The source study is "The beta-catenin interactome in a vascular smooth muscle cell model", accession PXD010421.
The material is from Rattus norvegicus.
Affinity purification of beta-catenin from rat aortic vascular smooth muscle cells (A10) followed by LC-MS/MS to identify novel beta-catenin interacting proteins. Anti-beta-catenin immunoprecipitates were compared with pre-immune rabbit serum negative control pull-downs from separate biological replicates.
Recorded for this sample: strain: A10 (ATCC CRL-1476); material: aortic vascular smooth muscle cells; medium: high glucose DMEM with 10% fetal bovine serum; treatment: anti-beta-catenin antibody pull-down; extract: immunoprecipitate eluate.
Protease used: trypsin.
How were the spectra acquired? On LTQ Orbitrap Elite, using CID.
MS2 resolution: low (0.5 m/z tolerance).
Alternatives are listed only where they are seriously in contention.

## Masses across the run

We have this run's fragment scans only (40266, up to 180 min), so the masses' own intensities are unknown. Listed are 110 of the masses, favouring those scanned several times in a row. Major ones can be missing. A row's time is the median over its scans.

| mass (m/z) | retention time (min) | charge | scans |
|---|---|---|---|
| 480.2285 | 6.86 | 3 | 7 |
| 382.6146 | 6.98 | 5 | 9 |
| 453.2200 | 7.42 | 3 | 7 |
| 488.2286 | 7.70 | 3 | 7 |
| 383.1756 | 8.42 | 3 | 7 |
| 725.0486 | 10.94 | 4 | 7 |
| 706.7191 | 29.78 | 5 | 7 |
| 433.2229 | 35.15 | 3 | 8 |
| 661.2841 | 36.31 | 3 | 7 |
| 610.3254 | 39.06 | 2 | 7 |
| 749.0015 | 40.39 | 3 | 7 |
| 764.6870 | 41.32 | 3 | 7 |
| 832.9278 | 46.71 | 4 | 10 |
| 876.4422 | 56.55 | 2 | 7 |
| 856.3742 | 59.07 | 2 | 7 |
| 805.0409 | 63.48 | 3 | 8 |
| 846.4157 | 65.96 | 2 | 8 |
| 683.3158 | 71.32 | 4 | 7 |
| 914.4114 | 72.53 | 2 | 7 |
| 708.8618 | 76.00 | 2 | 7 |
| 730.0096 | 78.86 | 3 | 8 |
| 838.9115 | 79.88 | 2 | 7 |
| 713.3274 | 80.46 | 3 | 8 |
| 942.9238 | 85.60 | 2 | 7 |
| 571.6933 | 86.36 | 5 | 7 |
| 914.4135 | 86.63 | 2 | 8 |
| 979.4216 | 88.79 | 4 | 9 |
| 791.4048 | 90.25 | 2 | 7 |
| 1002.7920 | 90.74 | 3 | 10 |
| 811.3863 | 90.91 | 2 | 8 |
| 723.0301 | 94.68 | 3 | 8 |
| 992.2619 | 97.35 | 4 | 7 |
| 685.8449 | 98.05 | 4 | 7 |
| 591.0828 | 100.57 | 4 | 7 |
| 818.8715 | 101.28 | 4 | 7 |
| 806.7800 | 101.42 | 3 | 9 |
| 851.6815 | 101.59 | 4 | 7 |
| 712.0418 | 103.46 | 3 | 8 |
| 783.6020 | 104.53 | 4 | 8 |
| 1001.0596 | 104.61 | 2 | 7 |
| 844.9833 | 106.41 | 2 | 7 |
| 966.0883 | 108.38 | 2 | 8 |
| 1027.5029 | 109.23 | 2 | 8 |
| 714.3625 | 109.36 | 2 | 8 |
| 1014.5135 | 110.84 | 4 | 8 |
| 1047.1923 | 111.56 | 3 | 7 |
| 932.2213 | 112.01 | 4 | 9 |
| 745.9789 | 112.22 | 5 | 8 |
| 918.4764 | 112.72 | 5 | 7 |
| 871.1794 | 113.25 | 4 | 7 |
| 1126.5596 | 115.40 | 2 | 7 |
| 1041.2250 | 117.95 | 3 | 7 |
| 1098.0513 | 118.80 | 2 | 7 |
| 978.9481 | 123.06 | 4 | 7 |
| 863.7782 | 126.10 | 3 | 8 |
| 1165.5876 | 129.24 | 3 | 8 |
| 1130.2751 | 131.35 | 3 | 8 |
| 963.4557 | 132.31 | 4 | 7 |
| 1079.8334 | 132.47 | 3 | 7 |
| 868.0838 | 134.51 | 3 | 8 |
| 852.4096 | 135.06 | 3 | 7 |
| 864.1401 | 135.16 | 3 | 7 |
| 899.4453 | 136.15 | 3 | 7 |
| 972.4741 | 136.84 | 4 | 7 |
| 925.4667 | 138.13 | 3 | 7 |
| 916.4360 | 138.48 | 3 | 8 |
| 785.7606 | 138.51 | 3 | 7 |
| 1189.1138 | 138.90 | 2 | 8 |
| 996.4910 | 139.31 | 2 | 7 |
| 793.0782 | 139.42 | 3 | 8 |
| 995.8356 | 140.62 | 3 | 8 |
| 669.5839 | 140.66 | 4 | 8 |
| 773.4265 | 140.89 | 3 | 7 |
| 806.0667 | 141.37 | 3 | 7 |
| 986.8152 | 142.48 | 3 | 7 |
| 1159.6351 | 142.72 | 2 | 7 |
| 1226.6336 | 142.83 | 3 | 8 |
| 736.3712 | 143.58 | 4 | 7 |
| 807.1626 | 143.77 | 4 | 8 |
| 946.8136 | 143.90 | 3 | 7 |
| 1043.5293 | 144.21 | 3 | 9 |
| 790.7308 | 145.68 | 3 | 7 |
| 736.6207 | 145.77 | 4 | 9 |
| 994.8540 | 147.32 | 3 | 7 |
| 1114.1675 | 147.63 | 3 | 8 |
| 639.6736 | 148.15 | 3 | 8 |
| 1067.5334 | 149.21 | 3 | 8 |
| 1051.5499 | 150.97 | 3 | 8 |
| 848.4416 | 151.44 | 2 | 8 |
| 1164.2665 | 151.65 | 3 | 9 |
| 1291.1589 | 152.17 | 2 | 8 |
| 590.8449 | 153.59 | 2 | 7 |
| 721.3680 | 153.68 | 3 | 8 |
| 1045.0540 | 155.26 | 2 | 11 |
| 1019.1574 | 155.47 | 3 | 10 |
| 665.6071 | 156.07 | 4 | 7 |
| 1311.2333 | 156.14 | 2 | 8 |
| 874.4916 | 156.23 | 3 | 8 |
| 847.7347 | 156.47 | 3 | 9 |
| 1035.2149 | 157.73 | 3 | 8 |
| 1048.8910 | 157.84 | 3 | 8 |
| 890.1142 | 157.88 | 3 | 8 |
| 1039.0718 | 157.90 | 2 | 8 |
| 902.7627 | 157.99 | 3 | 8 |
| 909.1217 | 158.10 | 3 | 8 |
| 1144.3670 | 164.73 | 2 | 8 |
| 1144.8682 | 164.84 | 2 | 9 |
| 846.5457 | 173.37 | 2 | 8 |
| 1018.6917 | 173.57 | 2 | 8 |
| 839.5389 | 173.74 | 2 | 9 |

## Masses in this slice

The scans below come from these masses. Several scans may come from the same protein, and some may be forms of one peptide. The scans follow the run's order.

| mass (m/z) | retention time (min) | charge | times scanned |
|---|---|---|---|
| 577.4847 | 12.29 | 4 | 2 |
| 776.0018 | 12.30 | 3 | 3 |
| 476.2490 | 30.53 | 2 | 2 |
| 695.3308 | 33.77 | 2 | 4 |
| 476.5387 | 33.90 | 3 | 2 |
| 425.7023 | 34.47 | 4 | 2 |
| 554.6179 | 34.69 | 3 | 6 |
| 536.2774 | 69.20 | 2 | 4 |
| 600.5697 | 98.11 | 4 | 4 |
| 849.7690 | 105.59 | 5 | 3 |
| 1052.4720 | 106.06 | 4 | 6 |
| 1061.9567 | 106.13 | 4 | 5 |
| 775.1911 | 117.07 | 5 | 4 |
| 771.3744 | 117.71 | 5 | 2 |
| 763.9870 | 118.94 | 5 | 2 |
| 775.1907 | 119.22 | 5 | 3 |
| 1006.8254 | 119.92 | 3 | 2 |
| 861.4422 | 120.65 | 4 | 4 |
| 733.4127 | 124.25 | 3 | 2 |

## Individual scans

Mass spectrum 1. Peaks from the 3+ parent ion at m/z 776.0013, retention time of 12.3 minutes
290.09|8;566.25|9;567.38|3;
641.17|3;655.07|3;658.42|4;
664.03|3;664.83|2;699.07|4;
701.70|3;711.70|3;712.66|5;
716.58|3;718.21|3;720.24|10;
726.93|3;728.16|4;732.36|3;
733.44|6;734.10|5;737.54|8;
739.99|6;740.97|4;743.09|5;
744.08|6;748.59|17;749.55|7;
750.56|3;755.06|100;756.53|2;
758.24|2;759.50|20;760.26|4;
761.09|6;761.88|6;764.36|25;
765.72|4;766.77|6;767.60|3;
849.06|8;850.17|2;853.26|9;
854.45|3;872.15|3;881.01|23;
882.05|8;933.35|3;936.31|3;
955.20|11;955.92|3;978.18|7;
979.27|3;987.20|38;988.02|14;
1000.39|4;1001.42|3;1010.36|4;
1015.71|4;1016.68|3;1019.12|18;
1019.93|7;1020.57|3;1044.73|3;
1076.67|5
Likeliest peptide: [Carbamidomethyl]-APKPDGPGGGPGGSHM[Oxidation]GGNYGDDR - 60%
Fragment assignments:
290.09|8 = y2;566.25|9 = b5;567.38|3 = b5 M+1;
641.17|3 = ?;655.07|3 = ?;658.42|4 = ?;
664.03|3 = ?;664.83|2 = ?;699.07|4 = ?;
701.70|3 = ?;711.70|3 = ?;712.66|5 = ?;
716.58|3 = ?;718.21|3 = ?;720.24|10 = b7;
726.93|3 = ?;728.16|4 = ?;732.36|3 = ?;
733.44|6 = ?;734.10|5 = ?;737.54|8 = ?;
739.99|6 = ?;740.97|4 = ?;743.09|5 = ?;
744.08|6 = ?;748.59|17 = ?;749.55|7 = ?;
750.56|3 = ?;755.06|100 = ?;756.53|2 = ?;
758.24|2 = ?;759.50|20 = ?;760.26|4 = ?;
761.09|6 = ?;761.88|6 = ?;764.36|25 = ?;
765.72|4 = ?;766.77|6 = ?;767.60|3 = ?;
849.06|8 = ?;850.17|2 = ?;853.26|9 = y8;
854.45|3 = y8 M+1;872.15|3 = ?;881.01|23 = y19 2+;
882.05|8 = ?;933.35|3 = ?;936.31|3 = ?;
955.20|11 = ?;955.92|3 = ?;978.18|7 = ?;
979.27|3 = ?;987.20|38 = y21 2+;988.02|14 = ?;
1000.39|4 = y9;1001.42|3 = y9 M+1;1010.36|4 = ?;
1015.71|4 = ?;1016.68|3 = ?;1019.12|18 = b22 2+;
1019.93|7 = ?;1020.57|3 = ?;1044.73|3 = ?;
1076.67|5 = ?

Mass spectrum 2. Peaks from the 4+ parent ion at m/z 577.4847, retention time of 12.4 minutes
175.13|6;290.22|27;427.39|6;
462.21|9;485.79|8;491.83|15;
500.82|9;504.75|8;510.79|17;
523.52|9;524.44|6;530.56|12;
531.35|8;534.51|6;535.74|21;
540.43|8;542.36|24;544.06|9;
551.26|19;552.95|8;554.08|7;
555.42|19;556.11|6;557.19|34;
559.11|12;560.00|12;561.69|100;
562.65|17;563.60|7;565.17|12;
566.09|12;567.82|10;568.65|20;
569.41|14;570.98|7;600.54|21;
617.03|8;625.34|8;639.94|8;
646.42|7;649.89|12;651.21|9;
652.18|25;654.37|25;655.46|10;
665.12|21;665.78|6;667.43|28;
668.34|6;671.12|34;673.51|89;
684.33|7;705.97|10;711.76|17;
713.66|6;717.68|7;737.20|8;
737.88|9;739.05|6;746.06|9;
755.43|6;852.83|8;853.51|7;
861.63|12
Likeliest peptide: APKPDGPGGGPGGSHM[Oxidation]GGNYGDDR with a calcium ion in place of two protons (+37.947 Da) (unlocalised) - 90%
Fragment assignments:
175.13|6 = y1;290.22|27 = y2;427.39|6 = y8 2+;
462.21|9 = y4;485.79|8 = ?;491.83|15 = ?;
500.82|9 = y9 2+;504.75|8 = b12-H2O 2+ or b17 3+;510.79|17 = ?;
523.52|9 = ?;524.44|6 = ?;530.56|12 = ?;
531.35|8 = ?;534.51|6 = ?;535.74|21 = ?;
540.43|8 = ?;542.36|24 = b13 2+;544.06|9 = ?;
551.26|19 = ?;552.95|8 = ?;554.08|7 = ?;
555.42|19 = ?;556.11|6 = ?;557.19|34 = ?;
559.11|12 = ?;560.00|12 = ?;561.69|100 = b19 3+;
562.65|17 = ?;563.60|7 = ?;565.17|12 = ?;
566.09|12 = ?;567.82|10 = ?;568.65|20 = ?;
569.41|14 = ?;570.98|7 = ?;600.54|21 = ?;
617.03|8 = ?;625.34|8 = y5;639.94|8 = ?;
646.42|7 = ?;649.89|12 = ?;651.21|9 = ?;
652.18|25 = ?;654.37|25 = b15 2+;655.46|10 = ?;
665.12|21 = ?;665.78|6 = ?;667.43|28 = ?;
668.34|6 = ?;671.12|34 = y21 3+;673.51|89 = b22 3+;
684.33|7 = b7-NH3;705.97|10 = ?;711.76|17 = ?;
713.66|6 = ?;717.68|7 = ?;737.20|8 = ?;
737.88|9 = ?;739.05|6 = ?;746.06|9 = ?;
755.43|6 = ?;852.83|8 = y18 2+;853.51|7 = y8;
861.63|12 = ?

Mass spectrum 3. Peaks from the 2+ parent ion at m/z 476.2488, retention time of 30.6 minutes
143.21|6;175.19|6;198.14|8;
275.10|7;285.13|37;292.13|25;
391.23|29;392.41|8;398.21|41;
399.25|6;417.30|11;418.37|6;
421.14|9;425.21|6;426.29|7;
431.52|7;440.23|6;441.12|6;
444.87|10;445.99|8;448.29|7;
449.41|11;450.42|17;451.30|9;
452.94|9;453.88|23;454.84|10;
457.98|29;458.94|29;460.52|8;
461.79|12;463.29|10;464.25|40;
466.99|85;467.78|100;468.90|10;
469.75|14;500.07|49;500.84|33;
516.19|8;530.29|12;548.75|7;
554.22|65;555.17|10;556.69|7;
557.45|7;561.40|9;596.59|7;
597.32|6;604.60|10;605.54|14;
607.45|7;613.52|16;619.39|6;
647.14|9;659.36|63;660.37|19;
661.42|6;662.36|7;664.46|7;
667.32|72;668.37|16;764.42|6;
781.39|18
Likeliest peptide: [Carbamidomethyl]-INLYTDR - 90%
Fragment assignments:
143.21|6 = a1;175.19|6 = y1;198.14|8 = ?;
275.10|7 = ?;285.13|37 = b2;292.13|25 = ?;
391.23|29 = y3;392.41|8 = y3 M+1;398.21|41 = b3;
399.25|6 = b3 M+1;417.30|11 = ?;418.37|6 = ?;
421.14|9 = ?;425.21|6 = ?;426.29|7 = ?;
431.52|7 = ?;440.23|6 = ?;441.12|6 = ?;
444.87|10 = ?;445.99|8 = ?;448.29|7 = ?;
449.41|11 = ?;450.42|17 = ?;451.30|9 = ?;
452.94|9 = ?;453.88|23 = ?;454.84|10 = ?;
457.98|29 = ?;458.94|29 = ?;460.52|8 = ?;
461.79|12 = ?;463.29|10 = ?;464.25|40 = ?;
466.99|85 = prec-H2O 2+;467.78|100 = ?;468.90|10 = ?;
469.75|14 = ?;500.07|49 = ?;500.84|33 = ?;
516.19|8 = ?;530.29|12 = ?;548.75|7 = ?;
554.22|65 = y4;555.17|10 = y4 M+1;556.69|7 = ?;
557.45|7 = ?;561.40|9 = b4;596.59|7 = ?;
597.32|6 = ?;604.60|10 = ?;605.54|14 = ?;
607.45|7 = ?;613.52|16 = ?;619.39|6 = ?;
647.14|9 = ?;659.36|63 = ?;660.37|19 = ?;
661.42|6 = ?;662.36|7 = b5;664.46|7 = ?;
667.32|72 = y5;668.37|16 = y5 M+1;764.42|6 = y6-NH3;
781.39|18 = y6

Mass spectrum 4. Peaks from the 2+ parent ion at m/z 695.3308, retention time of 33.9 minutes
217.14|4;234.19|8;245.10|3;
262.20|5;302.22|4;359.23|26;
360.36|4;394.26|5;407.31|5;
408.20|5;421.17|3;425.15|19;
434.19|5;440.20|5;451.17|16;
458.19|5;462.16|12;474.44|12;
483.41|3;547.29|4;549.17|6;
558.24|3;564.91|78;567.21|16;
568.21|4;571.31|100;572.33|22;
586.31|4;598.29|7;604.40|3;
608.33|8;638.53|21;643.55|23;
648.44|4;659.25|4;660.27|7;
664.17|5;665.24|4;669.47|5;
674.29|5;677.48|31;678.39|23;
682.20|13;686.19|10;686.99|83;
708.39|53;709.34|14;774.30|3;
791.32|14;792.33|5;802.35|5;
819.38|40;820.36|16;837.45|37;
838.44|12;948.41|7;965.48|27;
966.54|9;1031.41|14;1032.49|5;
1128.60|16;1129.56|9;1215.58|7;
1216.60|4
Likeliest peptide: NFYQEHPDLAR - 99%
Fragment assignments:
217.14|4 = ?;234.19|8 = a2;245.10|3 = b2-NH3;
262.20|5 = b2;302.22|4 = ?;359.23|26 = y3;
360.36|4 = y3 M+1;394.26|5 = ?;407.31|5 = b3-H2O;
408.20|5 = b3-NH3;421.17|3 = ?;425.15|19 = b3;
434.19|5 = ?;440.20|5 = ?;451.17|16 = ?;
458.19|5 = ?;462.16|12 = ?;474.44|12 = y8-H2O 2+ or y4;
483.41|3 = y8 2+;547.29|4 = ?;549.17|6 = ?;
558.24|3 = ?;564.91|78 = y9 2+;567.21|16 = ?;
568.21|4 = ?;571.31|100 = y5;572.33|22 = y5 M+1;
586.31|4 = ?;598.29|7 = ?;604.40|3 = ?;
608.33|8 = ?;638.53|21 = y10 2+;643.55|23 = ?;
648.44|4 = ?;659.25|4 = ?;660.27|7 = ?;
664.17|5 = ?;665.24|4 = ?;669.47|5 = ?;
674.29|5 = ?;677.48|31 = ?;678.39|23 = ?;
682.20|13 = b5;686.19|10 = prec-H2O 2+;686.99|83 = ?;
708.39|53 = y6;709.34|14 = y6 M+1;774.30|3 = ?;
791.32|14 = a6;792.33|5 = ?;802.35|5 = b6-NH3;
819.38|40 = b6;820.36|16 = ?;837.45|37 = y7;
838.44|12 = y7 M+1;948.41|7 = y8-NH3;965.48|27 = y8;
966.54|9 = y8 M+1;1031.41|14 = b8;1032.49|5 = b8 M+1;
1128.60|16 = y9;1129.56|9 = y9 M+1;1215.58|7 = b10;
1216.60|4 = b10 M+1

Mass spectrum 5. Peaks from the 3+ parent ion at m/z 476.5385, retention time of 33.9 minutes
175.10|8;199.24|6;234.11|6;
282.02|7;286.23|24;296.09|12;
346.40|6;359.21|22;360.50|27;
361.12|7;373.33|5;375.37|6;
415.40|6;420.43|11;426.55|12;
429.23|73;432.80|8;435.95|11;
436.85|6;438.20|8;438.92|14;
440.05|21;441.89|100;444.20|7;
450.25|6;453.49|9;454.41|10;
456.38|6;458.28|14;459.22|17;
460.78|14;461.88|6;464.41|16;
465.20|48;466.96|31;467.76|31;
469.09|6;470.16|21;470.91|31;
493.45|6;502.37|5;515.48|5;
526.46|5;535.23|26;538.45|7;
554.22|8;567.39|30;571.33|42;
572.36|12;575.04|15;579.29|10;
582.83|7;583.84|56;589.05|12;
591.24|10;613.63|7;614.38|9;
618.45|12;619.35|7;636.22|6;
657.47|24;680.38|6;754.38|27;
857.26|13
Relative to scan 4, this peptide measures about 37.95 Da heavier. Shared peaks include that scan's y3 and y5. Shifted by that mass, divided by the ion's charge: scan 4's b6 to 857.26, y8 2+ to 502.37, y9 2+ to 583.84, y10 2+ to 657.47.
Likeliest peptide: NFYQEHPDLAR with a calcium ion in place of two protons (+37.947 Da); the site is not settled - 90%
Fragment assignments:
175.10|8 = y1;199.24|6 = ?;234.11|6 = a2;
282.02|7 = ?;286.23|24 = y5 2+;296.09|12 = ?;
346.40|6 = ?;359.21|22 = y3;360.50|27 = b5 2+;
361.12|7 = ?;373.33|5 = ?;375.37|6 = ?;
415.40|6 = ?;420.43|11 = ?;426.55|12 = ?;
429.23|73 = b6 2+;432.80|8 = ?;435.95|11 = ?;
436.85|6 = ?;438.20|8 = y7 2+;438.92|14 = ?;
440.05|21 = ?;441.89|100 = ?;444.20|7 = ?;
450.25|6 = ?;453.49|9 = ?;454.41|10 = ?;
456.38|6 = ?;458.28|14 = ?;459.22|17 = ?;
460.78|14 = ?;461.88|6 = ?;464.41|16 = ?;
465.20|48 = ?;466.96|31 = ?;467.76|31 = ?;
469.09|6 = ?;470.16|21 = ?;470.91|31 = prec-H2O 3+;
493.45|6 = ?;502.37|5 = y8 2+;515.48|5 = ?;
526.46|5 = ?;535.23|26 = b8 2+ or b4-H2O;538.45|7 = ?;
554.22|8 = ?;567.39|30 = ?;571.33|42 = y5;
572.36|12 = y5 M+1;575.04|15 = ?;579.29|10 = ?;
582.83|7 = ?;583.84|56 = y9 2+;589.05|12 = ?;
591.24|10 = ?;613.63|7 = ?;614.38|9 = ?;
618.45|12 = b10-H2O 2+;619.35|7 = ?;636.22|6 = ?;
657.47|24 = y10 2+;680.38|6 = ?;754.38|27 = ?;
857.26|13 = b6

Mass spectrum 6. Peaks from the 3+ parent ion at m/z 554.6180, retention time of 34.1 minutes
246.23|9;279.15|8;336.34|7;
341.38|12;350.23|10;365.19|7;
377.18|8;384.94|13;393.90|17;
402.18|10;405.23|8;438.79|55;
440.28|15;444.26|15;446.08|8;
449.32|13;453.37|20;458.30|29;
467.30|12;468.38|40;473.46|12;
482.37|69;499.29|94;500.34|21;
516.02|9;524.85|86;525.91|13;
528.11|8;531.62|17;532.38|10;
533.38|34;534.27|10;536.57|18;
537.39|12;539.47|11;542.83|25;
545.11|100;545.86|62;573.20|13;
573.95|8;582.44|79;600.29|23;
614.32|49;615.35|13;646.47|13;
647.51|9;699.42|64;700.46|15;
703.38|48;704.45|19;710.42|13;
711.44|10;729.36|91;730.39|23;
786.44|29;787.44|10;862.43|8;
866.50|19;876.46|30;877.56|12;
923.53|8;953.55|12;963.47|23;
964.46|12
Likeliest peptide: LKGEATVSFDDPPSAK - 99%
Fragment assignments:
246.23|9 = ?;279.15|8 = ?;336.34|7 = ?;
341.38|12 = ?;350.23|10 = b7 2+;365.19|7 = y7 2+;
377.18|8 = ?;384.94|13 = ?;393.90|17 = b8 2+;
402.18|10 = y4;405.23|8 = ?;438.79|55 = y8 2+;
440.28|15 = ?;444.26|15 = ?;446.08|8 = ?;
449.32|13 = ?;453.37|20 = ?;458.30|29 = b9-H2O 2+;
467.30|12 = b9 2+;468.38|40 = ?;473.46|12 = ?;
482.37|69 = y9 2+;499.29|94 = y5 or b5;500.34|21 = ?;
516.02|9 = ?;524.85|86 = b10 2+;525.91|13 = ?;
528.11|8 = ?;531.62|17 = ?;532.38|10 = ?;
533.38|34 = ?;534.27|10 = ?;536.57|18 = ?;
537.39|12 = ?;539.47|11 = ?;542.83|25 = ?;
545.11|100 = ?;545.86|62 = ?;573.20|13 = ?;
573.95|8 = ?;582.44|79 = y11 2+ or b11 2+;600.29|23 = b6;
614.32|49 = y6;615.35|13 = y6 M+1;646.47|13 = ?;
647.51|9 = ?;699.42|64 = b7;700.46|15 = b7 M+1;
703.38|48 = ?;704.45|19 = ?;710.42|13 = ?;
711.44|10 = ?;729.36|91 = y7;730.39|23 = y7 M+1;
786.44|29 = b8;787.44|10 = b8 M+1;862.43|8 = ?;
866.50|19 = ?;876.46|30 = y8;877.56|12 = y8 M+1;
923.53|8 = ?;953.55|12 = ?;963.47|23 = y9;
964.46|12 = y9 M+1

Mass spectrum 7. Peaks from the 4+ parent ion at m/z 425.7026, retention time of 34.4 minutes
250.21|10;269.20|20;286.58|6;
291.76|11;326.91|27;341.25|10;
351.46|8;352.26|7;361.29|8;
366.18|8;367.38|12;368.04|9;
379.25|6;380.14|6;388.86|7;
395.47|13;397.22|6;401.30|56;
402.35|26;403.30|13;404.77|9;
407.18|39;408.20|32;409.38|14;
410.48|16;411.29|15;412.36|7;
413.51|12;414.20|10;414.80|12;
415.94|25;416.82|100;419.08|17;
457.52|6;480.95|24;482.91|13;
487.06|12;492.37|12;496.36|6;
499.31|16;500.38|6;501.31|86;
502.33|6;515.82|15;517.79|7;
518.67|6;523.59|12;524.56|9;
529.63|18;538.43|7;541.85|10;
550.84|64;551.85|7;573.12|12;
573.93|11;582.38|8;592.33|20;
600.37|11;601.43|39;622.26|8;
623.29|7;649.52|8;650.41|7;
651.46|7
Likeliest peptide: LKGEATVSFDDPPSAK, carrying a calcium ion in place of two protons (+37.947 Da) at an undetermined site - 90%
Fragment assignments:
250.21|10 = b5 2+ or y5 2+;269.20|20 = ?;286.58|6 = ?;
291.76|11 = ?;326.91|27 = ?;341.25|10 = ?;
351.46|8 = ?;352.26|7 = ?;361.29|8 = ?;
366.18|8 = ?;367.38|12 = ?;368.04|9 = ?;
379.25|6 = ?;380.14|6 = ?;388.86|7 = ?;
395.47|13 = ?;397.22|6 = ?;401.30|56 = ?;
402.35|26 = ?;403.30|13 = ?;404.77|9 = ?;
407.18|39 = ?;408.20|32 = ?;409.38|14 = ?;
410.48|16 = ?;411.29|15 = ?;412.36|7 = ?;
413.51|12 = ?;414.20|10 = ?;414.80|12 = ?;
415.94|25 = ?;416.82|100 = ?;419.08|17 = ?;
457.52|6 = ?;480.95|24 = ?;482.91|13 = ?;
487.06|12 = ?;492.37|12 = ?;496.36|6 = ?;
499.31|16 = y5 or b5;500.38|6 = ?;501.31|86 = y9 2+;
502.33|6 = ?;515.82|15 = ?;517.79|7 = ?;
518.67|6 = ?;523.59|12 = ?;524.56|9 = ?;
529.63|18 = ?;538.43|7 = ?;541.85|10 = ?;
550.84|64 = y10 2+;551.85|7 = ?;573.12|12 = ?;
573.93|11 = ?;582.38|8 = b6-H2O;592.33|20 = ?;
600.37|11 = b6;601.43|39 = y11 2+ or b11 2+;622.26|8 = ?;
623.29|7 = ?;649.52|8 = ?;650.41|7 = ?;
651.46|7 = ?

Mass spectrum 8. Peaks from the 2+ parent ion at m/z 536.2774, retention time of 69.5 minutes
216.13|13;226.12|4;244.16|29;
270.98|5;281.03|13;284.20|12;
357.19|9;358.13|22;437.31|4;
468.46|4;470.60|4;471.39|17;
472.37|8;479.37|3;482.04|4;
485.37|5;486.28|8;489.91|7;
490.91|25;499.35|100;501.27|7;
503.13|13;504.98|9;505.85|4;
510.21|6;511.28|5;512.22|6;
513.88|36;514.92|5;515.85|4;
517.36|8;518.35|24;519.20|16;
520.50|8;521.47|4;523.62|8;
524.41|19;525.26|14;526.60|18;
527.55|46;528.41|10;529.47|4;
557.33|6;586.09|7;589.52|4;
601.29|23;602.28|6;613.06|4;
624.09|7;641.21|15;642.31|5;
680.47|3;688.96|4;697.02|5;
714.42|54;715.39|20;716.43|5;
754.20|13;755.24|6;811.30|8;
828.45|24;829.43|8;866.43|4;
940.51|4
Likeliest peptide: [Carbamidomethyl]-WNLDELPK - 75%
Fragment assignments:
216.13|13 = a1;226.12|4 = y2-H2O;244.16|29 = b1 or y2;
270.98|5 = ?;281.03|13 = ?;284.20|12 = ?;
357.19|9 = y3;358.13|22 = b2;437.31|4 = ?;
468.46|4 = ?;470.60|4 = ?;471.39|17 = ?;
472.37|8 = ?;479.37|3 = ?;482.04|4 = ?;
485.37|5 = ?;486.28|8 = y4;489.91|7 = ?;
490.91|25 = ?;499.35|100 = ?;501.27|7 = ?;
503.13|13 = ?;504.98|9 = ?;505.85|4 = ?;
510.21|6 = ?;511.28|5 = ?;512.22|6 = ?;
513.88|36 = ?;514.92|5 = ?;515.85|4 = ?;
517.36|8 = ?;518.35|24 = ?;519.20|16 = ?;
520.50|8 = ?;521.47|4 = ?;523.62|8 = ?;
524.41|19 = ?;525.26|14 = ?;526.60|18 = ?;
527.55|46 = prec-H2O 2+;528.41|10 = ?;529.47|4 = ?;
557.33|6 = ?;586.09|7 = ?;589.52|4 = ?;
601.29|23 = y5;602.28|6 = y5 M+1;613.06|4 = ?;
624.09|7 = ?;641.21|15 = ?;642.31|5 = ?;
680.47|3 = ?;688.96|4 = ?;697.02|5 = ?;
714.42|54 = y6;715.39|20 = ?;716.43|5 = ?;
754.20|13 = ?;755.24|6 = ?;811.30|8 = ?;
828.45|24 = y7;829.43|8 = y7 M+1;866.43|4 = ?;
940.51|4 = ?

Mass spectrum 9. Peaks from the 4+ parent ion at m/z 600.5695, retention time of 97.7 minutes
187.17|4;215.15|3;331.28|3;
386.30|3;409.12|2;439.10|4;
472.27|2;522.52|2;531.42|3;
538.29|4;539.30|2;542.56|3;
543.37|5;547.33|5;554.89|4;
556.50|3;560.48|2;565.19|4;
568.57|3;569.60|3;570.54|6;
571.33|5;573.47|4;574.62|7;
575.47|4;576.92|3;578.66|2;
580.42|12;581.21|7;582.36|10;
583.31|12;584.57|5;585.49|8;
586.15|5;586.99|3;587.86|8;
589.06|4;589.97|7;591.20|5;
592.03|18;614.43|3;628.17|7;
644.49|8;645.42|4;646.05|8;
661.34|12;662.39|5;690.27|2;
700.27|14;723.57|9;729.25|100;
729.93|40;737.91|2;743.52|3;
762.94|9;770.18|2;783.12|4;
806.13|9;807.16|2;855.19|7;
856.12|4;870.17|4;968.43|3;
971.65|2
Likeliest peptide: unknown

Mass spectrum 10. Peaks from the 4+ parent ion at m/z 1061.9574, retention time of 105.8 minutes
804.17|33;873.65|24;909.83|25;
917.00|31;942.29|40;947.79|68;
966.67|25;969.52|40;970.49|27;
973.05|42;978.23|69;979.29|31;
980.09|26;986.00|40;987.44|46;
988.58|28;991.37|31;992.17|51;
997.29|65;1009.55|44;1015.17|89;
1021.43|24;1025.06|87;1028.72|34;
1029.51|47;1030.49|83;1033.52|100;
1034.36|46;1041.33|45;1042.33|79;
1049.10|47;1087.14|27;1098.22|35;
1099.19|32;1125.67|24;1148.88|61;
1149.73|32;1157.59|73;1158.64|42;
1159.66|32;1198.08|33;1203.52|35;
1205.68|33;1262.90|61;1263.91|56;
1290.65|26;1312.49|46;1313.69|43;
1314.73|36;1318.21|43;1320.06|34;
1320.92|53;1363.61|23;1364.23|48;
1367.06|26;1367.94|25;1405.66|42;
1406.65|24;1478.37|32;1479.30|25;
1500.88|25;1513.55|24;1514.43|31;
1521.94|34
Likeliest peptide: DYGPRPDADSESDNSDNNTIFVQGLGEGVSTDQVGEFFK, carrying a calcium ion in place of two protons (+37.947 Da) at an undetermined site - 40%
Fragment assignments:
804.17|33 = ?;873.65|24 = ?;909.83|25 = ?;
917.00|31 = ?;942.29|40 = ?;947.79|68 = ?;
966.67|25 = ?;969.52|40 = y8;970.49|27 = y8 M+1;
973.05|42 = ?;978.23|69 = ?;979.29|31 = ?;
980.09|26 = ?;986.00|40 = ?;987.44|46 = b9;
988.58|28 = b9 M+1;991.37|31 = ?;992.17|51 = ?;
997.29|65 = ?;1009.55|44 = ?;1015.17|89 = ?;
1021.43|24 = ?;1025.06|87 = ?;1028.72|34 = ?;
1029.51|47 = ?;1030.49|83 = ?;1033.52|100 = ?;
1034.36|46 = ?;1041.33|45 = ?;1042.33|79 = ?;
1049.10|47 = ?;1087.14|27 = ?;1098.22|35 = y20 2+;
1099.19|32 = ?;1125.67|24 = ?;1148.88|61 = y21 2+;
1149.73|32 = ?;1157.59|73 = y10;1158.64|42 = y10 M+1;
1159.66|32 = ?;1198.08|33 = ?;1203.52|35 = b11;
1205.68|33 = y22 2+ or b22 2+;1262.90|61 = y23 2+;1263.91|56 = ?;
1290.65|26 = b12;1312.49|46 = ?;1313.69|43 = ?;
1314.73|36 = ?;1318.21|43 = ?;1320.06|34 = y24 2+;
1320.92|53 = ?;1363.61|23 = y25 2+;1364.23|48 = ?;
1367.06|26 = ?;1367.94|25 = ?;1405.66|42 = b13;
1406.65|24 = b13 M+1;1478.37|32 = y27 2+;1479.30|25 = ?;
1500.88|25 = ?;1513.55|24 = ?;1514.43|31 = ?;
1521.94|34 = y28 2+

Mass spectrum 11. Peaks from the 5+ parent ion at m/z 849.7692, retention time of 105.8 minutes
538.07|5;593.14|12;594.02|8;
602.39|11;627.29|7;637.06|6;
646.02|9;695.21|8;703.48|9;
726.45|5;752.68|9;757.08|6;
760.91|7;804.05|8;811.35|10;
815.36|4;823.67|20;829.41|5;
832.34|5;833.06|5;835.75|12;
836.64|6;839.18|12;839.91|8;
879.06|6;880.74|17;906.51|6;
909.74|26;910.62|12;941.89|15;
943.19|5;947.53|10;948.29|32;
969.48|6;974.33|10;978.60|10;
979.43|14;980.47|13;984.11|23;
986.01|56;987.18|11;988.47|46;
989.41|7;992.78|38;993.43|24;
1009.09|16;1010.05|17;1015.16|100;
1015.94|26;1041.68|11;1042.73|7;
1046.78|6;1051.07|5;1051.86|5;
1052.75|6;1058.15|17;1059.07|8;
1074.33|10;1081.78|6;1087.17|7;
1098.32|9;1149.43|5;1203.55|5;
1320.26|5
Likeliest peptide: DYGPRPDADSESDNSDNNTIFVQGLGEGVSTDQVGEFFK with a calcium ion in place of two protons (+37.947 Da); the site is not settled - 40%
Fragment assignments:
538.07|5 = ?;593.14|12 = ?;594.02|8 = ?;
602.39|11 = b11 2+;627.29|7 = y5;637.06|6 = ?;
646.02|9 = b12 2+;695.21|8 = ?;703.48|9 = b13 2+;
726.45|5 = y6;752.68|9 = ?;757.08|6 = ?;
760.91|7 = ?;804.05|8 = ?;811.35|10 = ?;
815.36|4 = ?;823.67|20 = ?;829.41|5 = ?;
832.34|5 = ?;833.06|5 = ?;835.75|12 = ?;
836.64|6 = ?;839.18|12 = ?;839.91|8 = ?;
879.06|6 = ?;880.74|17 = ?;906.51|6 = ?;
909.74|26 = ?;910.62|12 = ?;941.89|15 = ?;
943.19|5 = ?;947.53|10 = ?;948.29|32 = ?;
969.48|6 = ?;974.33|10 = ?;978.60|10 = ?;
979.43|14 = ?;980.47|13 = ?;984.11|23 = ?;
986.01|56 = ?;987.18|11 = ?;988.47|46 = ?;
989.41|7 = ?;992.78|38 = ?;993.43|24 = ?;
1009.09|16 = ?;1010.05|17 = ?;1015.16|100 = ?;
1015.94|26 = ?;1041.68|11 = y19 2+;1042.73|7 = ?;
1046.78|6 = ?;1051.07|5 = ?;1051.86|5 = ?;
1052.75|6 = ?;1058.15|17 = ?;1059.07|8 = ?;
1074.33|10 = b10;1081.78|6 = ?;1087.17|7 = ?;
1098.32|9 = y20 2+;1149.43|5 = ?;1203.55|5 = b11;
1320.26|5 = y24 2+

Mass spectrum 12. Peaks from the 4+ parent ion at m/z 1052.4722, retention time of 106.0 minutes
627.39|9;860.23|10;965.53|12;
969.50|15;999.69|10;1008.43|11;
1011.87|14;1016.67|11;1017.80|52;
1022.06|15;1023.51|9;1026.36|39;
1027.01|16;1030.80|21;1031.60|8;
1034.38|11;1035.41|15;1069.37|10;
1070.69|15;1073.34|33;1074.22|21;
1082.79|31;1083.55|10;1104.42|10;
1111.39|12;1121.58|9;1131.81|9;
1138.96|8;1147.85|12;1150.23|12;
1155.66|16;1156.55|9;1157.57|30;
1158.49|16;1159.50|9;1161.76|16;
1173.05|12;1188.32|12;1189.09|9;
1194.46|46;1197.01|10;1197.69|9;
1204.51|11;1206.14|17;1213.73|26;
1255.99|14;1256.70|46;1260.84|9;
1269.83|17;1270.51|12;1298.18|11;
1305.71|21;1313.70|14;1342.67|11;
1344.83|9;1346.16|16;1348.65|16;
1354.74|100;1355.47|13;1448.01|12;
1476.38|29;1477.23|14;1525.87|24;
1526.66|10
Likeliest peptide: DYGPRPDADSESDNSDNNTIFVQGLGEGVSTDQVGEFFK - 90%
Fragment assignments:
627.39|9 = y5;860.23|10 = ?;965.53|12 = ?;
969.50|15 = y8;999.69|10 = ?;1008.43|11 = ?;
1011.87|14 = ?;1016.67|11 = ?;1017.80|52 = ?;
1022.06|15 = ?;1023.51|9 = ?;1026.36|39 = b19 2+;
1027.01|16 = ?;1030.80|21 = ?;1031.60|8 = ?;
1034.38|11 = ?;1035.41|15 = ?;1069.37|10 = ?;
1070.69|15 = y9;1073.34|33 = ?;1074.22|21 = ?;
1082.79|31 = b20 2+;1083.55|10 = ?;1104.42|10 = ?;
1111.39|12 = ?;1121.58|9 = ?;1131.81|9 = ?;
1138.96|8 = ?;1147.85|12 = ?;1150.23|12 = ?;
1155.66|16 = ?;1156.55|9 = ?;1157.57|30 = y10;
1158.49|16 = y10 M+1;1159.50|9 = ?;1161.76|16 = ?;
1173.05|12 = ?;1188.32|12 = ?;1189.09|9 = ?;
1194.46|46 = ?;1197.01|10 = ?;1197.69|9 = ?;
1204.51|11 = ?;1206.14|17 = ?;1213.73|26 = ?;
1255.99|14 = ?;1256.70|46 = y11;1260.84|9 = ?;
1269.83|17 = b23 2+;1270.51|12 = ?;1298.18|11 = b24 2+;
1305.71|21 = ?;1313.70|14 = y12;1342.67|11 = ?;
1344.83|9 = y25 2+;1346.16|16 = ?;1348.65|16 = ?;
1354.74|100 = b25 2+;1355.47|13 = ?;1448.01|12 = b27 2+;
1476.38|29 = b28 2+;1477.23|14 = ?;1525.87|24 = b29 2+;
1526.66|10 = ?

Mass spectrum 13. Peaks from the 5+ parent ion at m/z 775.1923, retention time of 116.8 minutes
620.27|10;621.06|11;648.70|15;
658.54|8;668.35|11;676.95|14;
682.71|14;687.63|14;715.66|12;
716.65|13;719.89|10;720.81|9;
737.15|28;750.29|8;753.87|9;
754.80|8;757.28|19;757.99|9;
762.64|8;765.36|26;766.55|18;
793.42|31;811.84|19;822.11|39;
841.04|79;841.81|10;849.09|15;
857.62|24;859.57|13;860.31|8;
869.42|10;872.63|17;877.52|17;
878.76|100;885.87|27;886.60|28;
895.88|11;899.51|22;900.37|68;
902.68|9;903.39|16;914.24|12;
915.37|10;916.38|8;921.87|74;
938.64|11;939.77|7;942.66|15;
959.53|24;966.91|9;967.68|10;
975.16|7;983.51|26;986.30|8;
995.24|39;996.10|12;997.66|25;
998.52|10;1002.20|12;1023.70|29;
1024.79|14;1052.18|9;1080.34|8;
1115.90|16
Likeliest peptide: DYIHINIGALELSANHNILQIVDVC[Carbamidomethyl]H[Carbamidomethyl]DVEKDEK - 25%; else DYIHINIGALELSANHNILQIVDVC[Carbamidomethyl]HD[Carbamidomethyl]VEKDEK - 10%; else DYIHINIGALELSANHNILQIVDVC[Carbamidomethyl]HDVE[Carbamidomethyl]KDEK - 10%; else DYIHINIGALELSANHNILQIVDVC[Carbamidomethyl]HDVEKDE[Carbamidomethyl]K - 10%
Fragment assignments for the leading candidate:
620.27|10 = ?;621.06|11 = ?;648.70|15 = ?;
658.54|8 = y10 2+;668.35|11 = ?;676.95|14 = ?;
682.71|14 = ?;687.63|14 = ?;715.66|12 = ?;
716.65|13 = ?;719.89|10 = ?;720.81|9 = ?;
737.15|28 = ?;750.29|8 = ?;753.87|9 = ?;
754.80|8 = ?;757.28|19 = ?;757.99|9 = ?;
762.64|8 = ?;765.36|26 = ?;766.55|18 = ?;
793.42|31 = ?;811.84|19 = ?;822.11|39 = y13 2+;
841.04|79 = y21 3+;841.81|10 = ?;849.09|15 = ?;
857.62|24 = ?;859.57|13 = ?;860.31|8 = ?;
869.42|10 = b7;872.63|17 = ?;877.52|17 = ?;
878.76|100 = y22 3+;885.87|27 = ?;886.60|28 = ?;
895.88|11 = ?;899.51|22 = ?;900.37|68 = ?;
902.68|9 = ?;903.39|16 = ?;914.24|12 = ?;
915.37|10 = ?;916.38|8 = ?;921.87|74 = y23 3+;
938.64|11 = b17 2+;939.77|7 = ?;942.66|15 = ?;
959.53|24 = ?;966.91|9 = ?;967.68|10 = ?;
975.16|7 = ?;983.51|26 = ?;986.30|8 = ?;
995.24|39 = b18 2+;996.10|12 = ?;997.66|25 = b9;
998.52|10 = b9 M+1;1002.20|12 = ?;1023.70|29 = ?;
1024.79|14 = ?;1052.18|9 = ?;1080.34|8 = ?;
1115.90|16 = ?

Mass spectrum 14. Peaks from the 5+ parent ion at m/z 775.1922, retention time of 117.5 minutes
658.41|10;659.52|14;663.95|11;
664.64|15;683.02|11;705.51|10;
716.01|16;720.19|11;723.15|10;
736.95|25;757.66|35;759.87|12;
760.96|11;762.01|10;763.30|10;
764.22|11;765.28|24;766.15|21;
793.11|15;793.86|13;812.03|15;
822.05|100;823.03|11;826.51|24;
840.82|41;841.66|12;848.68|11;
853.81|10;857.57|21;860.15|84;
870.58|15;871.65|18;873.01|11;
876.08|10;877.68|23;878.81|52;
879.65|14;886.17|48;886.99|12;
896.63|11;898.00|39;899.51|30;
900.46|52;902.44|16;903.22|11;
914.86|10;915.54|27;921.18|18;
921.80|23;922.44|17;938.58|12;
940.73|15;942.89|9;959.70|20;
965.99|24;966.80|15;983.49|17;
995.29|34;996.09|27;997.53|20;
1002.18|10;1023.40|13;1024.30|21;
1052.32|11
Likeliest peptide: no confident match

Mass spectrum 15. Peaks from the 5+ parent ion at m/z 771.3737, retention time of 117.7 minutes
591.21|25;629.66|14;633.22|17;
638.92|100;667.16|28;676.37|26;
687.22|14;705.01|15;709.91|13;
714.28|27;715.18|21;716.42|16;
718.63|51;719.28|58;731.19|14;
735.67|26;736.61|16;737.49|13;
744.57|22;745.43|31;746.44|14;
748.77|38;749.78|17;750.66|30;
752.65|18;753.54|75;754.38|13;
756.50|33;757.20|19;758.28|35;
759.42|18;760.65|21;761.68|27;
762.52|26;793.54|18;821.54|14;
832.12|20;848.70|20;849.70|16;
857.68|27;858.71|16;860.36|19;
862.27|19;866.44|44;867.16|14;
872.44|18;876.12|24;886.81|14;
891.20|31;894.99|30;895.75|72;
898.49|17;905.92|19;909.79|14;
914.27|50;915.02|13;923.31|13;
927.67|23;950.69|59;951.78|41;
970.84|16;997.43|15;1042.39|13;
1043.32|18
Likeliest peptide: DYIHINIGALELSANHNILQIVDVC[Carbamidomethyl]HDVEKDEK with a calcium ion in place of two protons (+37.947 Da) (unlocalised) - 90%
Fragment assignments:
591.21|25 = ?;629.66|14 = ?;633.22|17 = ?;
638.92|100 = b17 3+;667.16|28 = ?;676.37|26 = ?;
687.22|14 = ?;705.01|15 = ?;709.91|13 = ?;
714.28|27 = ?;715.18|21 = ?;716.42|16 = ?;
718.63|51 = ?;719.28|58 = ?;731.19|14 = ?;
735.67|26 = ?;736.61|16 = ?;737.49|13 = ?;
744.57|22 = ?;745.43|31 = ?;746.44|14 = ?;
748.77|38 = ?;749.78|17 = ?;750.66|30 = ?;
752.65|18 = ?;753.54|75 = ?;754.38|13 = ?;
756.50|33 = b6;757.20|19 = ?;758.28|35 = ?;
759.42|18 = ?;760.65|21 = ?;761.68|27 = ?;
762.52|26 = ?;793.54|18 = ?;821.54|14 = ?;
832.12|20 = ?;848.70|20 = ?;849.70|16 = ?;
857.68|27 = ?;858.71|16 = ?;860.36|19 = ?;
862.27|19 = y7;866.44|44 = ?;867.16|14 = ?;
872.44|18 = ?;876.12|24 = ?;886.81|14 = ?;
891.20|31 = ?;894.99|30 = ?;895.75|72 = ?;
898.49|17 = ?;905.92|19 = ?;909.79|14 = ?;
914.27|50 = ?;915.02|13 = ?;923.31|13 = ?;
927.67|23 = ?;950.69|59 = ?;951.78|41 = ?;
970.84|16 = ?;997.43|15 = b9;1042.39|13 = ?;
1043.32|18 = ?

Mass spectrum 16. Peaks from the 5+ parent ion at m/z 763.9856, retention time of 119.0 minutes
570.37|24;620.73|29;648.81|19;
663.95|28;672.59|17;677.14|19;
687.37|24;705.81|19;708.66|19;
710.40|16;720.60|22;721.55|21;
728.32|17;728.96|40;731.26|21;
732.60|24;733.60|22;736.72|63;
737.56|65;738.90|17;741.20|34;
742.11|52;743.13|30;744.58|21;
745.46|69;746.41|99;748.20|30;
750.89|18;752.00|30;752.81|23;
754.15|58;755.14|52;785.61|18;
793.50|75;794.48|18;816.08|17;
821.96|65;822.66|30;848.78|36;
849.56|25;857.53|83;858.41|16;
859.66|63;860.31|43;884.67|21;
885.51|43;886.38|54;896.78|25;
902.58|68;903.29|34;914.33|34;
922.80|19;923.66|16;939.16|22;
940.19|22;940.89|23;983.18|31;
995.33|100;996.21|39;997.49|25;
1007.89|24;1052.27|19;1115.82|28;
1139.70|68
Likeliest peptide: DYIHINIGALELSAN[Deamidated]HNILQIVDVC[Carbamidomethyl]HDVEKDEK - 35%; else DYIHINIGALELSANHN[Deamidated]ILQIVDVC[Carbamidomethyl]HDVEKDEK - 30%; else DYIHIN[Deamidated]IGALELSANHNILQIVDVC[Carbamidomethyl]HDVEKDEK - 15%
Fragment assignments for the leading candidate:
570.37|24 = ?;620.73|29 = ?;648.81|19 = ?;
663.95|28 = ?;672.59|17 = ?;677.14|19 = b12 2+;
687.37|24 = ?;705.81|19 = ?;708.66|19 = ?;
710.40|16 = ?;720.60|22 = b13 2+;721.55|21 = ?;
728.32|17 = ?;728.96|40 = ?;731.26|21 = ?;
732.60|24 = ?;733.60|22 = ?;736.72|63 = ?;
737.56|65 = ?;738.90|17 = ?;741.20|34 = ?;
742.11|52 = ?;743.13|30 = ?;744.58|21 = ?;
745.46|69 = ?;746.41|99 = ?;748.20|30 = ?;
750.89|18 = ?;752.00|30 = ?;752.81|23 = ?;
754.15|58 = ?;755.14|52 = ?;785.61|18 = ?;
793.50|75 = ?;794.48|18 = ?;816.08|17 = ?;
821.96|65 = ?;822.66|30 = ?;848.78|36 = ?;
849.56|25 = ?;857.53|83 = ?;858.41|16 = ?;
859.66|63 = ?;860.31|43 = ?;884.67|21 = ?;
885.51|43 = ?;886.38|54 = ?;896.78|25 = ?;
902.58|68 = ?;903.29|34 = ?;914.33|34 = ?;
922.80|19 = ?;923.66|16 = ?;939.16|22 = b17 2+;
940.19|22 = ?;940.89|23 = ?;983.18|31 = ?;
995.33|100 = ?;996.21|39 = ?;997.49|25 = b9;
1007.89|24 = ?;1052.27|19 = b19 2+;1115.82|28 = ?;
1139.70|68 = ?

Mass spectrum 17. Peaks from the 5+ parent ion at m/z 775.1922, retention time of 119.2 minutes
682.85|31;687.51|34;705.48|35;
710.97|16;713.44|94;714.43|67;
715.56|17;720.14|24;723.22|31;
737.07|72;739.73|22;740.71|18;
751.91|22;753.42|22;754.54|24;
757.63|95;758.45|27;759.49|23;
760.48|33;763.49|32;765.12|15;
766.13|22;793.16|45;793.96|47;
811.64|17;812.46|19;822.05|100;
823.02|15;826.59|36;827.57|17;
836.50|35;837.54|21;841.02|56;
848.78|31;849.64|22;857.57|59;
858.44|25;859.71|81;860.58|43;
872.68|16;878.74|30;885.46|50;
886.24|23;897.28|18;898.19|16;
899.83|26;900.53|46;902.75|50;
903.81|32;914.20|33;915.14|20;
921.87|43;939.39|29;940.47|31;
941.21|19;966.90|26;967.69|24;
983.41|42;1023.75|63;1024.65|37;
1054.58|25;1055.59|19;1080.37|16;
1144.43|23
Likeliest peptide: [Carbamidomethyl]-DYIHINIGALELSANHNILQIVDVC[Carbamidomethyl]HDVEKDEK - 15%; else DYIH[Carbamidomethyl]INIGALELSANHNILQIVDVC[Carbamidomethyl]HDVEKDEK - 10%
Fragment assignments for the leading candidate:
682.85|31 = ?;687.51|34 = ?;705.48|35 = b12 2+;
710.97|16 = ?;713.44|94 = ?;714.43|67 = ?;
715.56|17 = ?;720.14|24 = ?;723.22|31 = ?;
737.07|72 = ?;739.73|22 = ?;740.71|18 = ?;
751.91|22 = ?;753.42|22 = ?;754.54|24 = ?;
757.63|95 = ?;758.45|27 = ?;759.49|23 = ?;
760.48|33 = ?;763.49|32 = ?;765.12|15 = ?;
766.13|22 = ?;793.16|45 = ?;793.96|47 = ?;
811.64|17 = ?;812.46|19 = ?;822.05|100 = ?;
823.02|15 = ?;826.59|36 = ?;827.57|17 = ?;
836.50|35 = ?;837.54|21 = ?;841.02|56 = ?;
848.78|31 = ?;849.64|22 = ?;857.57|59 = ?;
858.44|25 = ?;859.71|81 = ?;860.58|43 = ?;
872.68|16 = ?;878.74|30 = ?;885.46|50 = ?;
886.24|23 = ?;897.28|18 = ?;898.19|16 = ?;
899.83|26 = ?;900.53|46 = ?;902.75|50 = ?;
903.81|32 = ?;914.20|33 = ?;915.14|20 = ?;
921.87|43 = ?;939.39|29 = ?;940.47|31 = ?;
941.21|19 = ?;966.90|26 = b17 2+;967.69|24 = ?;
983.41|42 = b8;1023.75|63 = b18 2+;1024.65|37 = ?;
1054.58|25 = b9;1055.59|19 = b9 M+1;1080.37|16 = b19 2+;
1144.43|23 = ?

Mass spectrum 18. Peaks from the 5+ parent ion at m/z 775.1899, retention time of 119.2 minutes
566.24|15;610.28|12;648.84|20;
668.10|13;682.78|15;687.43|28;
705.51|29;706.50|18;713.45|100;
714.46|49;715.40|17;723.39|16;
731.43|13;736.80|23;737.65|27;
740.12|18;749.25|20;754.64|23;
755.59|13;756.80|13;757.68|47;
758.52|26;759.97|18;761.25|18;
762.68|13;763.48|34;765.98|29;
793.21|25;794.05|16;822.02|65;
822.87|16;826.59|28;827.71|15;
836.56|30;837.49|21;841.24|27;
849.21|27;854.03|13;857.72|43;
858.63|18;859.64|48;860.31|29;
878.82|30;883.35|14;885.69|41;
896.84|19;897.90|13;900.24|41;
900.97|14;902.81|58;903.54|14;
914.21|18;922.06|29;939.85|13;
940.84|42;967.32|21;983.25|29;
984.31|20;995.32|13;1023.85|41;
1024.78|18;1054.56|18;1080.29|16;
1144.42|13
Likeliest peptide: unidentified

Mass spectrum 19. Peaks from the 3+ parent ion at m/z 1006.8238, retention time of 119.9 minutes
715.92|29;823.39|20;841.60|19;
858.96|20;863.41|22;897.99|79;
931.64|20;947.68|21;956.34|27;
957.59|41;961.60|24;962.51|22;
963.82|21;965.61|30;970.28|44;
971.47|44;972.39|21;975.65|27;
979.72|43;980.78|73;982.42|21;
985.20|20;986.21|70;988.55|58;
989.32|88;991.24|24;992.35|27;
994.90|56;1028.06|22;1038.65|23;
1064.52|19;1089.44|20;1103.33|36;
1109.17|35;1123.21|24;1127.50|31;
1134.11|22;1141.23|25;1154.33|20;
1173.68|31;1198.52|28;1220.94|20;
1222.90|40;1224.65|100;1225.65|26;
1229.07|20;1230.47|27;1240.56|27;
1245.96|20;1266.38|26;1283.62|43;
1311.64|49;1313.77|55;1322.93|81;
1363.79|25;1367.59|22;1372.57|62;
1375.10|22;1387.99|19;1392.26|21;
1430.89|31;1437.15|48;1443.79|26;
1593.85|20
Likeliest peptide: HFTNETLLDVLFYNSPTYC[Carbamidomethyl]QSIVEK - 99%
Fragment assignments:
715.92|29 = b12 2+;823.39|20 = ?;841.60|19 = ?;
858.96|20 = ?;863.41|22 = y7;897.99|79 = b15 2+;
931.64|20 = ?;947.68|21 = ?;956.34|27 = ?;
957.59|41 = ?;961.60|24 = ?;962.51|22 = ?;
963.82|21 = ?;965.61|30 = ?;970.28|44 = ?;
971.47|44 = ?;972.39|21 = ?;975.65|27 = ?;
979.72|43 = ?;980.78|73 = ?;982.42|21 = ?;
985.20|20 = ?;986.21|70 = ?;988.55|58 = ?;
989.32|88 = ?;991.24|24 = ?;992.35|27 = ?;
994.90|56 = ?;1028.06|22 = ?;1038.65|23 = ?;
1064.52|19 = ?;1089.44|20 = ?;1103.33|36 = ?;
1109.17|35 = ?;1123.21|24 = ?;1127.50|31 = y9;
1134.11|22 = ?;1141.23|25 = ?;1154.33|20 = ?;
1173.68|31 = ?;1198.52|28 = ?;1220.94|20 = ?;
1222.90|40 = b20 2+;1224.65|100 = y10;1225.65|26 = y10 M+1;
1229.07|20 = ?;1230.47|27 = ?;1240.56|27 = ?;
1245.96|20 = ?;1266.38|26 = b21 2+;1283.62|43 = b11;
1311.64|49 = y11;1313.77|55 = b22-H2O 2+;1322.93|81 = b22 2+;
1363.79|25 = ?;1367.59|22 = y23 2+;1372.57|62 = b23 2+;
1375.10|22 = ?;1387.99|19 = ?;1392.26|21 = ?;
1430.89|31 = b12;1437.15|48 = b24 2+;1443.79|26 = ?;
1593.85|20 = b13

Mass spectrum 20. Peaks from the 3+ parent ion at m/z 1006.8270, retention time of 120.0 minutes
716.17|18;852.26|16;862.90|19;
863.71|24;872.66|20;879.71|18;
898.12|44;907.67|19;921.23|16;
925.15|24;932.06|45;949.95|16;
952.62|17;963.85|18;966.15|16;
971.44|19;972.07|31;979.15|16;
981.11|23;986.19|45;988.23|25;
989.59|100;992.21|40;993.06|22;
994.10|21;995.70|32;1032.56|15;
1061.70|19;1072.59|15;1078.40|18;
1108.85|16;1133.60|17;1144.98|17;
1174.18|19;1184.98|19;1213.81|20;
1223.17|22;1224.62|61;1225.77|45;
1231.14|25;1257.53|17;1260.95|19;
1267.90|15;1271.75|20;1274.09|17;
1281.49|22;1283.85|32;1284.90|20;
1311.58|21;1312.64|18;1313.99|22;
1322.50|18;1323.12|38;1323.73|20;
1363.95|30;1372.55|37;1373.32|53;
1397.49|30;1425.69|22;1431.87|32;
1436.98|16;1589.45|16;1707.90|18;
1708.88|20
The same precursor as scan 19 and at about the same time. Recurring here: that scan's b12 2+, b15 2+, b22 2+, b23 2+, b24 2+, y7, y10 and y11.
Likeliest peptide: HFTNETLLDVLFYNSPTYC[Carbamidomethyl]QSIVEK - 90%
Fragment assignments:
716.17|18 = b12 2+;852.26|16 = ?;862.90|19 = ?;
863.71|24 = y7;872.66|20 = ?;879.71|18 = ?;
898.12|44 = b15 2+;907.67|19 = ?;921.23|16 = ?;
925.15|24 = y15 2+;932.06|45 = ?;949.95|16 = ?;
952.62|17 = ?;963.85|18 = ?;966.15|16 = ?;
971.44|19 = ?;972.07|31 = ?;979.15|16 = ?;
981.11|23 = ?;986.19|45 = ?;988.23|25 = b17-H2O 2+;
989.59|100 = ?;992.21|40 = ?;993.06|22 = ?;
994.10|21 = ?;995.70|32 = ?;1032.56|15 = ?;
1061.70|19 = ?;1072.59|15 = ?;1078.40|18 = ?;
1108.85|16 = ?;1133.60|17 = ?;1144.98|17 = ?;
1174.18|19 = ?;1184.98|19 = ?;1213.81|20 = b20-H2O 2+;
1223.17|22 = ?;1224.62|61 = y10;1225.77|45 = y10 M+1;
1231.14|25 = ?;1257.53|17 = ?;1260.95|19 = ?;
1267.90|15 = ?;1271.75|20 = ?;1274.09|17 = ?;
1281.49|22 = ?;1283.85|32 = b11;1284.90|20 = b11 M+1;
1311.58|21 = y11;1312.64|18 = y11 M+1;1313.99|22 = ?;
1322.50|18 = ?;1323.12|38 = b22 2+;1323.73|20 = ?;
1363.95|30 = ?;1372.55|37 = b23 2+;1373.32|53 = ?;
1397.49|30 = ?;1425.69|22 = y12;1431.87|32 = ?;
1436.98|16 = b24 2+;1589.45|16 = ?;1707.90|18 = b14;
1708.88|20 = b14 M+1

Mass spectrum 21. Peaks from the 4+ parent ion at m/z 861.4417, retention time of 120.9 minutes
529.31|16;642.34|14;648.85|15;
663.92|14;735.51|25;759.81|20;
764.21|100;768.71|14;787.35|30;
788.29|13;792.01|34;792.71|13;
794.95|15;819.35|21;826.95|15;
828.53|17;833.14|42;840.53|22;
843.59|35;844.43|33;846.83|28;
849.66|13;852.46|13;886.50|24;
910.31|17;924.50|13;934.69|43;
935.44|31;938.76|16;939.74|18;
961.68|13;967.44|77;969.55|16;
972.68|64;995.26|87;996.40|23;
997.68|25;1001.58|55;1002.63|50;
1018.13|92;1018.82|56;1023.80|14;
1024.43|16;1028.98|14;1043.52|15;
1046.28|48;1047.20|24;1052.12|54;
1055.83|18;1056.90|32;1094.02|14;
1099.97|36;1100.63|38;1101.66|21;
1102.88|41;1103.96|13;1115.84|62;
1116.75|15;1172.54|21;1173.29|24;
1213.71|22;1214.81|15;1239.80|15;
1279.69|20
Likeliest peptide: DYIHINIGALELSANHNILQIVDVC[Carbamidomethyl]HDVEK - 99%
Fragment assignments:
529.31|16 = b4;642.34|14 = b5;648.85|15 = ?;
663.92|14 = ?;735.51|25 = ?;759.81|20 = ?;
764.21|100 = ?;768.71|14 = ?;787.35|30 = y6;
788.29|13 = y6 M+1;792.01|34 = ?;792.71|13 = ?;
794.95|15 = ?;819.35|21 = ?;826.95|15 = ?;
828.53|17 = ?;833.14|42 = ?;840.53|22 = ?;
843.59|35 = ?;844.43|33 = ?;846.83|28 = ?;
849.66|13 = ?;852.46|13 = b7-NH3;886.50|24 = y7;
910.31|17 = y15 2+;924.50|13 = ?;934.69|43 = y25 3+;
935.44|31 = ?;938.76|16 = b17 2+;939.74|18 = ?;
961.68|13 = ?;967.44|77 = y16 2+;969.55|16 = ?;
972.68|64 = ?;995.26|87 = b18 2+;996.40|23 = ?;
997.68|25 = b9;1001.58|55 = y8;1002.63|50 = ?;
1018.13|92 = y27 3+;1018.82|56 = ?;1023.80|14 = ?;
1024.43|16 = ?;1028.98|14 = ?;1043.52|15 = ?;
1046.28|48 = y18 2+;1047.20|24 = ?;1052.12|54 = ?;
1055.83|18 = y28 3+;1056.90|32 = b28 3+;1094.02|14 = ?;
1099.97|36 = b29 3+;1100.63|38 = y9;1101.66|21 = y9 M+1;
1102.88|41 = y19 2+;1103.96|13 = ?;1115.84|62 = b20 2+;
1116.75|15 = ?;1172.54|21 = b21 2+;1173.29|24 = ?;
1213.71|22 = y10;1214.81|15 = y10 M+1;1239.80|15 = b11;
1279.69|20 = ?

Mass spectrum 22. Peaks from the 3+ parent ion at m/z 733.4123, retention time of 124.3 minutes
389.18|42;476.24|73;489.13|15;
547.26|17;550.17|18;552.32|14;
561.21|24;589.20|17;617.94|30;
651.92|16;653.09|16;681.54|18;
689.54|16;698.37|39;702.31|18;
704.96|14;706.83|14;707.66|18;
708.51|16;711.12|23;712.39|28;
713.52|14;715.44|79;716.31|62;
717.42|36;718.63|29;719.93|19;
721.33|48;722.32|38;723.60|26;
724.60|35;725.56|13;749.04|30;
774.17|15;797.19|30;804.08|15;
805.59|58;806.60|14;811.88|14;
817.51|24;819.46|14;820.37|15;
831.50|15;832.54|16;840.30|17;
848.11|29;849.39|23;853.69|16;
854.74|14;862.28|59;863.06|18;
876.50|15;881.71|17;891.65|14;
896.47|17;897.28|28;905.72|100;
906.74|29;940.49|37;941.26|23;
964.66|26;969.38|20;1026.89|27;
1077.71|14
Likeliest peptide: VSVAGHSLGSLILFDILSNQK - 99%
Fragment assignments:
389.18|42 = y3;476.24|73 = y4;489.13|15 = ?;
547.26|17 = ?;550.17|18 = ?;552.32|14 = ?;
561.21|24 = ?;589.20|17 = y5;617.94|30 = b13 2+;
651.92|16 = ?;653.09|16 = ?;681.54|18 = ?;
689.54|16 = ?;698.37|39 = ?;702.31|18 = y6;
704.96|14 = ?;706.83|14 = ?;707.66|18 = ?;
708.51|16 = ?;711.12|23 = ?;712.39|28 = ?;
713.52|14 = ?;715.44|79 = ?;716.31|62 = ?;
717.42|36 = ?;718.63|29 = ?;719.93|19 = ?;
721.33|48 = ?;722.32|38 = ?;723.60|26 = ?;
724.60|35 = y13 2+;725.56|13 = ?;749.04|30 = b15 2+;
774.17|15 = ?;797.19|30 = ?;804.08|15 = ?;
805.59|58 = b16 2+;806.60|14 = ?;811.88|14 = ?;
817.51|24 = y7;819.46|14 = ?;820.37|15 = ?;
831.50|15 = ?;832.54|16 = ?;840.30|17 = ?;
848.11|29 = ?;849.39|23 = ?;853.69|16 = ?;
854.74|14 = ?;862.28|59 = b17 2+;863.06|18 = ?;
876.50|15 = ?;881.71|17 = ?;891.65|14 = ?;
896.47|17 = ?;897.28|28 = ?;905.72|100 = b18 2+;
906.74|29 = ?;940.49|37 = ?;941.26|23 = ?;
964.66|26 = y8;969.38|20 = ?;1026.89|27 = b20 2+;
1077.71|14 = y9

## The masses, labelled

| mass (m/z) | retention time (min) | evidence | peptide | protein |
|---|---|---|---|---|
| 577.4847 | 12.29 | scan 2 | APKPDGPGGGPGGSHM[Oxidation]GGNYGDDR plus a calcium ion in place of two protons (+37.947 Da), site not determined | Fus |
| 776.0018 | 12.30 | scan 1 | [Carbamidomethyl]-APKPDGPGGGPGGSHM[Oxidation]GGNYGDDR (uncertain) | Fus, if the peptide is right |
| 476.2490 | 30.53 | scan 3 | [Carbamidomethyl]-INLYTDR | Fus |
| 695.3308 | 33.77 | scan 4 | NFYQEHPDLAR | Ddx5 |
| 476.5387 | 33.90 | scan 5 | NFYQEHPDLAR plus a calcium ion in place of two protons (+37.947 Da), site not determined | Ddx5 |
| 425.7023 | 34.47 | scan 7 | LKGEATVSFDDPPSAK with a calcium ion in place of two protons (+37.947 Da) (unlocalised) | Fus |
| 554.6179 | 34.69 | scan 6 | LKGEATVSFDDPPSAK | Fus |
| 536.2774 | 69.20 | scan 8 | [Carbamidomethyl]-WNLDELPK (uncertain) | Ddx5, if the peptide is right |
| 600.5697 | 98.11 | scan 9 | unknown | - |
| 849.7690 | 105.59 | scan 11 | DYGPRPDADSESDNSDNNTIFVQGLGEGVSTDQVGEFFK, carrying a calcium ion in place of two protons (+37.947 Da) at an undetermined site (only a guess) | Taf15, if the peptide is right |
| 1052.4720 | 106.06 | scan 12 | DYGPRPDADSESDNSDNNTIFVQGLGEGVSTDQVGEFFK | Taf15 |
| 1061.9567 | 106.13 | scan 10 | DYGPRPDADSESDNSDNNTIFVQGLGEGVSTDQVGEFFK and a calcium ion in place of two protons (+37.947 Da), position not fixed by the fragments (only a guess) | Taf15, if the peptide is right |
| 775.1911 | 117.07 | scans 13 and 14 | DYIHINIGALELSANHNILQIVDVC[Carbamidomethyl]H[Carbamidomethyl]DVEKDEK (only a guess) | Ddx5, if the peptide is right |
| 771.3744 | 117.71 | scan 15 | DYIHINIGALELSANHNILQIVDVC[Carbamidomethyl]HDVEKDEK with a calcium ion in place of two protons (+37.947 Da) (unlocalised) | Ddx5 |
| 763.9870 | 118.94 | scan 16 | DYIHINIGALELSAN[Deamidated]HNILQIVDVC[Carbamidomethyl]HDVEKDEK (only a guess) | Ddx5, if the peptide is right |
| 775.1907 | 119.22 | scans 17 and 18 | [Carbamidomethyl]-DYIHINIGALELSANHNILQIVDVC[Carbamidomethyl]HDVEKDEK (only a guess) | Ddx5, if the peptide is right |
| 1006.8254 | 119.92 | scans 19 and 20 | HFTNETLLDVLFYNSPTYC[Carbamidomethyl]QSIVEK | Sec23ip |
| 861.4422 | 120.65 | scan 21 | DYIHINIGALELSANHNILQIVDVC[Carbamidomethyl]HDVEK | Ddx5 |
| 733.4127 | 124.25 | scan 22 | VSVAGHSLGSLILFDILSNQK | Sec23ip |

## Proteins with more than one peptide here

- Scans 2, 3, 6 and 7: 3 peptides of RNA-binding protein FUS (Fus, F7FDP3). These scans cover residues 315-321, 326-341 and 442-465 of its 518 residues. Scan 1 may belong here too.
- Scans 4, 5, 15 and 21: 3 peptides of Probable ATP-dependent RNA helicase DDX5 (Ddx5, A0A8I6G4Y3). These scans cover residues 59-69 and 298-330 of its 617 residues. Scans 8, 13, 16 and 17 may belong here too.
- Scans 19, 20 and 22: 2 peptides of SEC23-interacting protein (Sec23ip, A6IA18). These scans cover residues 527-551 and 574-594 of its 1005 residues.